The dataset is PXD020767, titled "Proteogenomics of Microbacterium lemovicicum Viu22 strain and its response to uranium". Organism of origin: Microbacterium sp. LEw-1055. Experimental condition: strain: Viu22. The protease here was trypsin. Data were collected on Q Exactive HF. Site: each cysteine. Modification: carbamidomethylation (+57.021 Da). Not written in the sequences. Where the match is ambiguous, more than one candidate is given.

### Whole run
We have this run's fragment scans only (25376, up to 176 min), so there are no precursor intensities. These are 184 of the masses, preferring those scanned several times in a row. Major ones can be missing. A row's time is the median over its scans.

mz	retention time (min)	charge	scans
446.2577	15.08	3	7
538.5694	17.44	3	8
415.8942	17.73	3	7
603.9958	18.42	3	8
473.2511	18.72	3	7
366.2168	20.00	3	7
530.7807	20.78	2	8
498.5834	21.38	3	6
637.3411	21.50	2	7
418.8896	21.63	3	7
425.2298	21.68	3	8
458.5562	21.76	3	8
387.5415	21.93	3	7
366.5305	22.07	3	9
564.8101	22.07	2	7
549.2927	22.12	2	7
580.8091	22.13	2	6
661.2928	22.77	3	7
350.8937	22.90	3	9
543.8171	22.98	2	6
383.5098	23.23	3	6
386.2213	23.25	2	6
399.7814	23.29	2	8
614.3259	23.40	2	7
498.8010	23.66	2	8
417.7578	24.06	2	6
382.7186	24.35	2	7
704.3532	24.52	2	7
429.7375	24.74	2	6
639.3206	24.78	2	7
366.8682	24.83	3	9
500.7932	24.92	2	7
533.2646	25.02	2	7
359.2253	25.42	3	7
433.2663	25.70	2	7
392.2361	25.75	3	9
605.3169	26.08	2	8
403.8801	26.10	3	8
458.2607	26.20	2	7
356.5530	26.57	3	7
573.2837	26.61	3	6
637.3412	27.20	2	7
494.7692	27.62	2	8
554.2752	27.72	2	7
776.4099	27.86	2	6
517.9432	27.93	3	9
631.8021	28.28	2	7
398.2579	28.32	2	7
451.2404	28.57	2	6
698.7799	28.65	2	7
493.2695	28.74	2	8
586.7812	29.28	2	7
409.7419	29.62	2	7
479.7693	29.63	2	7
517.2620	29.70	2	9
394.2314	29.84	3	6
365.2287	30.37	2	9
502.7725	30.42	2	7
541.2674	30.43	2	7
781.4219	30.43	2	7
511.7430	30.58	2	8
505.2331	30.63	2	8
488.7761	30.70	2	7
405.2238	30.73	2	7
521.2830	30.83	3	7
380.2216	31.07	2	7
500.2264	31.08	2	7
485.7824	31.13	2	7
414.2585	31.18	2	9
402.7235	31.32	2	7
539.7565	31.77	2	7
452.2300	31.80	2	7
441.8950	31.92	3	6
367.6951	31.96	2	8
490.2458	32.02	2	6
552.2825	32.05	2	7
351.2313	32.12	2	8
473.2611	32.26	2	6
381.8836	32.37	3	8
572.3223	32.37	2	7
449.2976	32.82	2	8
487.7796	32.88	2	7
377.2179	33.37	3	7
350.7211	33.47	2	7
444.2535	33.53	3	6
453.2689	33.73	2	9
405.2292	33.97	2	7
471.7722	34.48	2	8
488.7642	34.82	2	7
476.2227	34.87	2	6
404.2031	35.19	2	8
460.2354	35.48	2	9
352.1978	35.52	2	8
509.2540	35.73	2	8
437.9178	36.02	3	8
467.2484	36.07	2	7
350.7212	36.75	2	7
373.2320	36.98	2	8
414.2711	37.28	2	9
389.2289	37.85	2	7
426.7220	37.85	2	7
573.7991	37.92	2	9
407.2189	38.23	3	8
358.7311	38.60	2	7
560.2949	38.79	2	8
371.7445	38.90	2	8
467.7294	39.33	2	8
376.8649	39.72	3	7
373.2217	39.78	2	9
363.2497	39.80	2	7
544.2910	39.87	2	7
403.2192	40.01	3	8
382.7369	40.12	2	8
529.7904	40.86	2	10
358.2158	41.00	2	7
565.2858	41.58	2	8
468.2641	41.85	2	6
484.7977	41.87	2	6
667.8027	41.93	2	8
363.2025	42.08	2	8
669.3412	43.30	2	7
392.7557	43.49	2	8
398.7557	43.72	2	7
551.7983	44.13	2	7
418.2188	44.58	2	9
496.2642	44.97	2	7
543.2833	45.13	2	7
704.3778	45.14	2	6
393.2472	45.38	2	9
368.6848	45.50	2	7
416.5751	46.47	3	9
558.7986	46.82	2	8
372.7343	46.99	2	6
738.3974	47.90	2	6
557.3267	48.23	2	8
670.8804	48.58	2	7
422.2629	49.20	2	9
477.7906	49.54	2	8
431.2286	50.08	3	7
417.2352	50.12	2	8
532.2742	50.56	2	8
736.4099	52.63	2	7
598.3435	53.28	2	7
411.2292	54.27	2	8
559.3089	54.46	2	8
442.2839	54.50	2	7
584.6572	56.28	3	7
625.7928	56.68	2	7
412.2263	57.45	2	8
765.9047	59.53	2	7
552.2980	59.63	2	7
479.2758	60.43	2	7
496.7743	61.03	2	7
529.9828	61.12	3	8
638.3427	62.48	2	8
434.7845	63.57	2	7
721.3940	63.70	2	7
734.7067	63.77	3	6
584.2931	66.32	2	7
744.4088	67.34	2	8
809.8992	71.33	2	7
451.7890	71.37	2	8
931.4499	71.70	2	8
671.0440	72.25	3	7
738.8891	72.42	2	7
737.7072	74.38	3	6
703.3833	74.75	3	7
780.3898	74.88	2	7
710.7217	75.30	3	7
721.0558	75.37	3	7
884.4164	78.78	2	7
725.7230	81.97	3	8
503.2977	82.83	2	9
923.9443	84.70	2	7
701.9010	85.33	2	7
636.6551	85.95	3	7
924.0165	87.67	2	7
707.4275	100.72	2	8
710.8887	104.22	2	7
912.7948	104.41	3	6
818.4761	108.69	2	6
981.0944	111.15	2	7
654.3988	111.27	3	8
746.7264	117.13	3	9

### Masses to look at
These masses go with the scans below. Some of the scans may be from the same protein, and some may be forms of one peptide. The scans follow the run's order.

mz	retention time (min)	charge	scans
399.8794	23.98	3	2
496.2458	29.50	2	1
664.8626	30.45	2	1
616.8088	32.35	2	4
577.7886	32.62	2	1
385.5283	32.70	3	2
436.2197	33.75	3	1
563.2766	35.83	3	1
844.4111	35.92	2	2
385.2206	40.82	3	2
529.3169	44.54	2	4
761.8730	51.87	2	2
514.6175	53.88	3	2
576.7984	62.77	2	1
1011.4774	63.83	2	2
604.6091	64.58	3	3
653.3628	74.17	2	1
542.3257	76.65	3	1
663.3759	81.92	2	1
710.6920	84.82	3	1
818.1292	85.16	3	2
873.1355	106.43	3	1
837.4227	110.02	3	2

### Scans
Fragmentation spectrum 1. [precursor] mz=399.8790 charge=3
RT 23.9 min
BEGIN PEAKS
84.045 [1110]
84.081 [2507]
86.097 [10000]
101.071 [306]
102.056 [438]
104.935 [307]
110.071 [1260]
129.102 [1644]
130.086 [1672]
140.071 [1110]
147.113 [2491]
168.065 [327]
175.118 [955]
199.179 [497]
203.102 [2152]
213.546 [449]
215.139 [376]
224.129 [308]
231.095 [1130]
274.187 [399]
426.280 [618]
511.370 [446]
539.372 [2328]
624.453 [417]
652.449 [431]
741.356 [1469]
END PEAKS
Peaks accounted for: 175.118 (y1 +R) | 274.187 (y2 +V) | 741.356 (y6) | 231.095 (b2 +TE) | 203.102 (a2) | 84.045 (imm(E-H2O)) | 86.097 (imm(L/I)) | 101.071 (imm(Q)) | 102.056 (imm(E)) | 110.071 (imm(H))
ID: TEILSDQHVR [90%]

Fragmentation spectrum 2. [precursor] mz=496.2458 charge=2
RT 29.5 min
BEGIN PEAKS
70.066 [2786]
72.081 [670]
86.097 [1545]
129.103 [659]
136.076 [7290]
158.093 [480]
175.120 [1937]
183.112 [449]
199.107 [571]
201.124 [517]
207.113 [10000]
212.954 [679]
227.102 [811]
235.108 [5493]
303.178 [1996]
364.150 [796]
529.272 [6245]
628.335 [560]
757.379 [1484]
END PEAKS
Peaks accounted for: 175.120 (y1 +R) | 303.178 (y3 +AG) | 529.272 (y5 +PE) | 628.335 (y6 +V) | 757.379 (y7 +E) | 235.108 (b2 +AY) | 364.150 (b3 +E) | 158.093 (y1-NH3) | 207.113 (a2) | 199.107 (internal PE-CO) | 227.102 (internal PE) | 70.066 (imm(P)) | 72.081 (imm(V)) | 136.076 (imm(Y))
ID: AYEVPEAGR [99%]
Protein: DNA gyrase subunit A (gyrA, A0A147EYX2, Microbacterium testaceum)

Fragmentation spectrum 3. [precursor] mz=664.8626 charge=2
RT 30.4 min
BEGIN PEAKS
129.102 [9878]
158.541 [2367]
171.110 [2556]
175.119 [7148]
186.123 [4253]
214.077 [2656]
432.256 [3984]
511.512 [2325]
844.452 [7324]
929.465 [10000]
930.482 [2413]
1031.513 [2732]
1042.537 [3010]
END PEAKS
Peaks accounted for: 175.119 (y1 +R) | 432.256 (y4 +GTV) | 929.465 (y9) | 186.123 (b2 +GK)
ID: GKLTPADVDGTVR [90%]

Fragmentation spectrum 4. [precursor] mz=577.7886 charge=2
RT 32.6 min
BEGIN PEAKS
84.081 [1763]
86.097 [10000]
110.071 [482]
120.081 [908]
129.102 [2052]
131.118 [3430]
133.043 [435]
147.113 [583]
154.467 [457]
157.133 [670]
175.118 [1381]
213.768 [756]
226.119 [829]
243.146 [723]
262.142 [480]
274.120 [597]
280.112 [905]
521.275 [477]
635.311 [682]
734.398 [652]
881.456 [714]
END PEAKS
Peaks accounted for: 147.113 (y1 +K) | 262.142 (y2 +D) | 521.275 (y4 +KM) | 635.311 (y5 +N) | 734.398 (y6 +V) | 881.456 (y7 +F) | 274.120 (b2 +IC) | 129.102 (y1-H2O) | 243.146 (internal NK) | 84.081 (imm(K-NH3)) | 86.097 (imm(L/I)) | 120.081 (imm(F)) | 133.043 (imm(C(cam)))
ID: ICFVNKMDK [99%]
Protein: Elongation factor G (fusA, A0A4Y3QGD4, Microbacterium testaceum)

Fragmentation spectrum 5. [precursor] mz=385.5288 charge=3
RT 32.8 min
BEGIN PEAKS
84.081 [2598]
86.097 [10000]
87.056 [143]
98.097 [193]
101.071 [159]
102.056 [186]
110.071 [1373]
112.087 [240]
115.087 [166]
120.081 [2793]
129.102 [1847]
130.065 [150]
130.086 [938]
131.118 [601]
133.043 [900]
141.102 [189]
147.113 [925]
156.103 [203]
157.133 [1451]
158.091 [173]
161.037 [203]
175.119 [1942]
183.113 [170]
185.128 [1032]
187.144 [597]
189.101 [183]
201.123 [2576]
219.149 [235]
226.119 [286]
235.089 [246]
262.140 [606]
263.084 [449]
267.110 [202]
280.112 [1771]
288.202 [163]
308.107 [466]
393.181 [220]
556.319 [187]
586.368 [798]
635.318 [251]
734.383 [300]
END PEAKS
Same neutral mass as scan 4, at another charge and at about the same time. Recurring here: that scan's y1, y2, y5 and y6.
Peaks accounted for: 147.113 (y1 +K) | 262.140 (y2 +D) | 393.181 (y3 +M) | 635.318 (y5 +NK) | 734.383 (y6 +V) | 129.102 (y1-H2O) | 130.086 (y1-NH3) | 280.112 (internal CF-CO) | 308.107 (internal CF) | 84.081 (imm(K-NH3)) | 86.097 (imm(L/I)) | 87.056 (imm(N)) | 120.081 (imm(F)) | 133.043 (imm(C(cam)))
ID: ICFVNKMDK [99%]
Protein: Elongation factor G (fusA, A0A4Y3QGD4, Microbacterium testaceum)

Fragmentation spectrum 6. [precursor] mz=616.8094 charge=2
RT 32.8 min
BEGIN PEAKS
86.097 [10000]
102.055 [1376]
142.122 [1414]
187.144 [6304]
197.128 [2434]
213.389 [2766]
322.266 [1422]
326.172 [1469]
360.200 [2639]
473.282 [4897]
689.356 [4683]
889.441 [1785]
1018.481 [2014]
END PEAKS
Peaks accounted for: 360.200 (y4) | 473.282 (y5 +I) | 689.356 (y7 +TD) | 889.441 (y9 +AE) | 1018.481 (y10 +E) | 197.128 (b2-H2O) | 326.172 (b3-H2O) | 187.144 (a2) | 86.097 (imm(L/I)) | 102.055 (imm(E))
ID: LTEAETDIGAGR [90%]

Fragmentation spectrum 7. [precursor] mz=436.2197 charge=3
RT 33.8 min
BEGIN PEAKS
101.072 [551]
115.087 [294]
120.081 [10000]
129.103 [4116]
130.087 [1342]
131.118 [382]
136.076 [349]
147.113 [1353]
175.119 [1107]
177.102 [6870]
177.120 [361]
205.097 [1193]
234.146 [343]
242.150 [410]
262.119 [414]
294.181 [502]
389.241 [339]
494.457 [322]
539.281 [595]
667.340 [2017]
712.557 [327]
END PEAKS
Peaks accounted for: nothing assigned
ID: no peptide assigned

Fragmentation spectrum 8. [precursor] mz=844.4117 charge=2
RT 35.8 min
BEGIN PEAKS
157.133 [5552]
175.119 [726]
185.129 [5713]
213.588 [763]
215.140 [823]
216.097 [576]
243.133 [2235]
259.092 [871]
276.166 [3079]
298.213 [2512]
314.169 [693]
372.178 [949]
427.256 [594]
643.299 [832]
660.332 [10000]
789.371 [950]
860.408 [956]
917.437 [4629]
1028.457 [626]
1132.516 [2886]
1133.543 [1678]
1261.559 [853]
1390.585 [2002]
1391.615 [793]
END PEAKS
Peaks accounted for: 175.119 (y1 +R) | 276.166 (y2 +T) | 660.332 (y6) | 789.371 (y7 +E) | 860.408 (y8 +A) | 917.437 (y9 +G) | 1132.516 (y11 +SQ) | 1261.559 (y12 +E) | 185.129 (b2 +AI) | 298.213 (b3 +I) | 427.256 (b4 +E) | 643.299 (y6-NH3) | 1028.457 (y10-NH3) | 157.133 (a2) | 215.140 (internal IE-CO) | 216.097 (internal SQ) | 243.133 (internal IE) | 259.092 (internal EE) | 372.178 (internal IEE)
ID: AIIEESQGAEPGTETR [99%]

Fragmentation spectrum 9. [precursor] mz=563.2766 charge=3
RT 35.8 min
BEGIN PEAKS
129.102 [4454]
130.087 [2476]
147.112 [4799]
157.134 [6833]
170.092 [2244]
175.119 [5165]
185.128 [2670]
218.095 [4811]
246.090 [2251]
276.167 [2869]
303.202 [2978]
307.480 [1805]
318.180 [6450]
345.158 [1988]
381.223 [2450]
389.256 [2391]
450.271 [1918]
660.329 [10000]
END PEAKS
Same neutral mass as scan 8, in a different charge state and at about the same time. The peaks in common include that scan's b2, y1, y2 and y6.
Peaks accounted for: 175.119 (y1 +R) | 276.167 (y2 +T) | 660.329 (y6) | 185.128 (b2 +AI) | 157.134 (a2)
ID: AIIEESQGAEPGTETR [90%]

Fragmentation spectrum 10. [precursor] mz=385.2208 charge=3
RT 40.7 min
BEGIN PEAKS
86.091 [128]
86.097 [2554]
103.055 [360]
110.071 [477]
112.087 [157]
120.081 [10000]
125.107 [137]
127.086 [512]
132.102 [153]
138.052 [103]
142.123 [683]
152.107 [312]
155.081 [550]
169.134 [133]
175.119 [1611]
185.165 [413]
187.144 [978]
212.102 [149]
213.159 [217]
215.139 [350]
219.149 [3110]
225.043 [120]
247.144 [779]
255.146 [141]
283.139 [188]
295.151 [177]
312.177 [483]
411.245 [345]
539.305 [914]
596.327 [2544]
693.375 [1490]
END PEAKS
Peaks accounted for: 175.119 (y1 +R) | 312.177 (y2 +H) | 411.245 (y3 +V) | 539.305 (y5 +GA) | 596.327 (y6 +G) | 693.375 (y7 +P) | 247.144 (b2 +FV) | 295.151 (y2-NH3) | 219.149 (a2) | 127.086 (internal PG-CO) | 155.081 (internal PG) | 185.165 (internal VL-CO) | 187.144 (internal LT-CO) | 212.102 (internal PGG) | 213.159 (internal VL) | 215.139 (internal LT) | 283.139 (internal PGGA) | 86.097 (imm(L/I)) | 110.071 (imm(H)) | 112.087 (imm(R-NH3)) | 120.081 (imm(F))
ID: FVLTPGGAVHR [99%]

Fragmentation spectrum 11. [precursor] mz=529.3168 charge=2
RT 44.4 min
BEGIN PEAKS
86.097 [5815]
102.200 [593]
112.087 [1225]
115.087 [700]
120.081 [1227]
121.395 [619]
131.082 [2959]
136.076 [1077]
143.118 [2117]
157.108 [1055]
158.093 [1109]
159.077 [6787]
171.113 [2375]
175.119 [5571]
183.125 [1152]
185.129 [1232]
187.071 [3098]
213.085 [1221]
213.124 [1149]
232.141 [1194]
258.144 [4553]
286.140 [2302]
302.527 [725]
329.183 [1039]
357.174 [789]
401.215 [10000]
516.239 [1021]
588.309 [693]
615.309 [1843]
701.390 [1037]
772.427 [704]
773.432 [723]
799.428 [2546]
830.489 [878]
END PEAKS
Peaks accounted for: nothing assigned
ID: no confident match
A peptide near this m/z would explain some peaks: DAVALVQEGR, 2+, precursor 529.29. Ions: 175.119 (y1) | 187.071 (b2) | 232.141 (y2) | 286.140 (b3) | 357.174 (b4) | 588.309 (y5) | 701.390 (y6) | 772.427 (y7)

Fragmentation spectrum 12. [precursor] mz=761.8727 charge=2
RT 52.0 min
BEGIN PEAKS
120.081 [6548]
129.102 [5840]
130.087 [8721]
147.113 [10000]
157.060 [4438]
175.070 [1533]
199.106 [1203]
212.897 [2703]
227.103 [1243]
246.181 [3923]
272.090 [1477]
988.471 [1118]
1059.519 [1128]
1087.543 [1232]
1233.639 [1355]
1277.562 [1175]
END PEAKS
Peaks accounted for: 147.113 (y1 +K) | 246.181 (y2 +V) | 1233.639 (y10) | 175.070 (b2 +SS) | 1277.562 (b11) | 129.102 (y1-H2O) | 130.087 (y1-NH3) | 157.060 (b2-H2O) | 272.090 (b3-H2O) | 199.106 (internal PE-CO) | 227.103 (internal PE) | 120.081 (imm(F))
ID: SSDPETLRDEFVK [90%]

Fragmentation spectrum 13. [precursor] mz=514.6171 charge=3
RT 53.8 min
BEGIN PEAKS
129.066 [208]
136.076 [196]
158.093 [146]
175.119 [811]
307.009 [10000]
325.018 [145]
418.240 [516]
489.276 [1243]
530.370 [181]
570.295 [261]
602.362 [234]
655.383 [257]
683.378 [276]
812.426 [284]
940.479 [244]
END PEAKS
Peaks accounted for: 175.119 (y1 +R) | 418.240 (y4 +ATA) | 489.276 (y5 +A) | 602.362 (y6 +L) | 570.295 (b6) | 683.378 (b7 +L) | 812.426 (b8 +E) | 940.479 (b9 +Q) | 158.093 (y1-NH3) | 655.383 (a7)
ID: ALRDGGLEQLAATAR [99%]

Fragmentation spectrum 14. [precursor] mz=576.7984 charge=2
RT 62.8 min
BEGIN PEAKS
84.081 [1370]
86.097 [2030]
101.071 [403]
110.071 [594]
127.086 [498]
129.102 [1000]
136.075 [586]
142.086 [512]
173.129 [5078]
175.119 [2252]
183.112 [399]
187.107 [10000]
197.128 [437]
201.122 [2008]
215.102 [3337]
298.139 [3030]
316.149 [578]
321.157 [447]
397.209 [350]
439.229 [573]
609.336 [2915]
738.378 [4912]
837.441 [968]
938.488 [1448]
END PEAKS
Peaks accounted for: 175.119 (y1 +R) | 439.229 (y3 +TY) | 609.336 (y5 +GL) | 738.378 (y6 +E) | 837.441 (y7 +V) | 938.488 (y8 +T) | 215.102 (b2 +DV) | 316.149 (b3 +T) | 321.157 (y2-NH3) | 298.139 (b3-H2O) | 397.209 (b4-H2O) | 187.107 (a2) | 173.129 (internal VT-CO) | 183.112 (internal VT-H2O) | 201.122 (internal VT) | 86.097 (imm(L/I)) | 136.075 (imm(Y))
ID: DVTVEGLTYR [99%]

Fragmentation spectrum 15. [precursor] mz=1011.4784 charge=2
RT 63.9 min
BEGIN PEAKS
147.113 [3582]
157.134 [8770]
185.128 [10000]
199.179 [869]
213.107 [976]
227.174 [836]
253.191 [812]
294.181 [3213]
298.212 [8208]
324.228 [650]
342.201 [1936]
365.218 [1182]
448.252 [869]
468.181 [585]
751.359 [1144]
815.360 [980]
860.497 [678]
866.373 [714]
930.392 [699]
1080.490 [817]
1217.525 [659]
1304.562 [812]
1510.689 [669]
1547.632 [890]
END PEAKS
Peaks accounted for: 147.113 (y1 +K) | 294.181 (y2 +F) | 365.218 (y3 +A) | 815.360 (y7) | 930.392 (y8 +D) | 185.128 (b2 +AI) | 298.212 (b3 +L) | 1510.689 (b15) | 448.252 (y4-CH4SO) | 751.359 (y7-CH4SO) | 1080.490 (y10-CH4SO) | 157.134 (a2) | 199.179 (internal IL-CO) | 227.174 (internal IL) | 342.201 (internal LLD)
ID: AILLDGASHDVDSSEM(ox)AFK [90%]
Protein: Elongation factor G (fusA, A0A4Y3QGD4, Microbacterium testaceum)

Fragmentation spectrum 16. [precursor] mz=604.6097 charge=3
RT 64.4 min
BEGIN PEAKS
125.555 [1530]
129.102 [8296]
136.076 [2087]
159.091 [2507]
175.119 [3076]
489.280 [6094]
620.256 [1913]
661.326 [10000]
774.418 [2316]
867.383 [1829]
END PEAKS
Peaks accounted for: 175.119 (y1 +R) | 489.280 (y4 +LNS) | 661.326 (y6 +GD) | 774.418 (y7 +I) | 620.256 (b5) | 136.076 (imm(Y))
ID: TPEEYM(ox)GDVIGDLNSR [90%]
Protein: Elongation factor G (fusA, A0A4Y3QGD4, Microbacterium testaceum)

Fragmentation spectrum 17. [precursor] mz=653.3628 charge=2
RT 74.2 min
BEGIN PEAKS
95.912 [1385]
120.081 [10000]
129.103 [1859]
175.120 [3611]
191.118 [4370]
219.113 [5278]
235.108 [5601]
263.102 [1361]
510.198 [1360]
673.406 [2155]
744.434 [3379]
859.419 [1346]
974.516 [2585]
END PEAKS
Peaks accounted for: 175.120 (y1 +R) | 673.406 (y7) | 744.434 (y8 +A) | 974.516 (y10 +TE) | 219.113 (b2 +AF) | 191.118 (a2) | 120.081 (imm(F))
ID: AFITEATALAAAR [90%]

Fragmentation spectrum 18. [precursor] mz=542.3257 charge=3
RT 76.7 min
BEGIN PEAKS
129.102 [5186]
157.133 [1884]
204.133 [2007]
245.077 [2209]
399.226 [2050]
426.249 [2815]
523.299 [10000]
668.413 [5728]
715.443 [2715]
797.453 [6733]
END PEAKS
Peaks accounted for: 204.133 (y2 +GK) | 715.443 (y7) | 668.413 (b6) | 797.453 (b7 +E) | 399.226 (b7++) | 129.102 (y1-H2O) | 245.077 (internal DE)
ID: RVVVVDELPTSLIGK [90%]

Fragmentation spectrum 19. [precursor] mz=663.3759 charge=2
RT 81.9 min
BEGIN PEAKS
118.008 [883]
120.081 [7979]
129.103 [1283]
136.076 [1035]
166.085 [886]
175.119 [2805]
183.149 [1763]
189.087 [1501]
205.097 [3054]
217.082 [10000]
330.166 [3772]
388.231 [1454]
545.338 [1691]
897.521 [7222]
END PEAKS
Peaks accounted for: 175.119 (y1 +R) | 388.231 (y4 +AAA) | 897.521 (y9) | 217.082 (b2 +SE) | 330.166 (b3 +I) | 189.087 (a2)
ID: SEIVPLLADAAAR [90%]

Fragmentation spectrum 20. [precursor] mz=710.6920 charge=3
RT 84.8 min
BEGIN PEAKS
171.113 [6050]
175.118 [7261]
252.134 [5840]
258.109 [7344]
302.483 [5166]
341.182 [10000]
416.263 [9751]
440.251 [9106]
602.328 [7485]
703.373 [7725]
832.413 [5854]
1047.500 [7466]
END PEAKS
Peaks accounted for: 175.118 (y1 +R) | 416.263 (y4 +AVA) | 602.328 (y6 +AD) | 703.373 (y7 +T) | 832.413 (y8 +E) | 1047.500 (y10 +SQ) | 258.109 (b2 +EQ) | 171.113 (internal AV) | 341.182 (internal PTAA) | 440.251 (internal PTAAV)
ID: EQPTAAVISSVSQETADAVAR [90%]

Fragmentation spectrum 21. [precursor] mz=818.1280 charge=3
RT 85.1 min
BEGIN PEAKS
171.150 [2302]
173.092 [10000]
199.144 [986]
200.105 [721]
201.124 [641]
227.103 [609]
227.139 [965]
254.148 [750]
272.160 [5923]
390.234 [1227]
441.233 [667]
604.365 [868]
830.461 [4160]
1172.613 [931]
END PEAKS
Peaks accounted for: 390.234 (y3 +KDK) | 604.365 (y5 +TL) | 830.461 (y7 +PE) | 1172.613 (y10 +NEV) | 173.092 (b2 +TA) | 272.160 (b3 +V) | 254.148 (b3-H2O) | 171.150 (internal VV-CO) | 199.144 (internal VV) | 200.105 (internal AQ) | 227.103 (internal PE) | 441.233 (internal PETL)
ID: TAVVEGLAQAIVKNEVPETLKDK [90%]

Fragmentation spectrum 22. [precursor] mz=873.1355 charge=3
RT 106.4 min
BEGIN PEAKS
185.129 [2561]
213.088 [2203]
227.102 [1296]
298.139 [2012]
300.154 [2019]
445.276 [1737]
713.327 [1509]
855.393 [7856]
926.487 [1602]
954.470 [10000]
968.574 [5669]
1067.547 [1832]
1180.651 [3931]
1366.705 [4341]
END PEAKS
Peaks accounted for: 445.276 (y4) | 968.574 (y9) | 1180.651 (y11 +PD) | 713.327 (b7) | 855.393 (b9 +AA) | 954.470 (b10 +V) | 1067.547 (b11 +L) | 1366.705 (b14 +ALD) | 185.129 (internal LA) | 213.088 (internal PD) | 227.102 (internal PE) | 298.139 (internal PEA) | 300.154 (internal ALD)
ID: RTPGADDAAVLALDAPDPEALLAQVK [90%]

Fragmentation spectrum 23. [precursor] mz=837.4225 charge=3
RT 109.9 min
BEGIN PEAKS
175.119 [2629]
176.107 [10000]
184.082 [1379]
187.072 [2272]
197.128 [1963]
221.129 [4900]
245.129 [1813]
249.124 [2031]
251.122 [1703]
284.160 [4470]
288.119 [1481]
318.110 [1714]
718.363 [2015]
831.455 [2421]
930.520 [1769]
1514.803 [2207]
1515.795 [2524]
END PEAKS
Peaks accounted for: 175.119 (y1 +R) | 718.363 (y6) | 831.455 (y7 +I) | 930.520 (y8 +V) | 1514.803 (y13) | 249.124 (b2 +FT) | 221.129 (a2) | 284.160 (internal PVS) | 288.119 (internal TGE) | 318.110 (internal GEM) | 1515.795 (y13 M+1)
ID: FTGEMFPVSPETEKVIAEITER [90%]

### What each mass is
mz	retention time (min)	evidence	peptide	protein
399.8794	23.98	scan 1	TEILSDQHVR	-
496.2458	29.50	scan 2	AYEVPEAGR	gyrA
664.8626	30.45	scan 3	GKLTPADVDGTVR	-
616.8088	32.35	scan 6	LTEAETDIGAGR	-
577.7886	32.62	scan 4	ICFVNKMDK	fusA
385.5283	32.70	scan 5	ICFVNKMDK	fusA
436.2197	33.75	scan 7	unassigned	-
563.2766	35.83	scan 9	AIIEESQGAEPGTETR	-
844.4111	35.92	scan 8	AIIEESQGAEPGTETR	-
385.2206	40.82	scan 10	FVLTPGGAVHR	-
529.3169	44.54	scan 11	unassigned	-
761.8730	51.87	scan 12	SSDPETLRDEFVK	-
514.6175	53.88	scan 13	ALRDGGLEQLAATAR	-
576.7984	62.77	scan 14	DVTVEGLTYR	-
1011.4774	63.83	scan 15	AILLDGASHDVDSSEM(ox)AFK	fusA
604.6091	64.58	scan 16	TPEEYM(ox)GDVIGDLNSR	fusA
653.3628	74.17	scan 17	AFITEATALAAAR	-
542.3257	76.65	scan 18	RVVVVDELPTSLIGK	-
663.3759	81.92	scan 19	SEIVPLLADAAAR	-
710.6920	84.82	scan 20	EQPTAAVISSVSQETADAVAR	-
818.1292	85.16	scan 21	TAVVEGLAQAIVKNEVPETLKDK	-
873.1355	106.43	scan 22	RTPGADDAAVLALDAPDPEALLAQVK	-
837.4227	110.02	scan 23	FTGEMFPVSPETEKVIAEITER	-

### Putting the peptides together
- Scans 4, 5, 15 and 16: 3 peptides of Elongation factor G (fusA, A0A4Y3QGD4, Microbacterium testaceum). These scans cover residues 133-141, 575-593 and 622-637 of its 704 residues.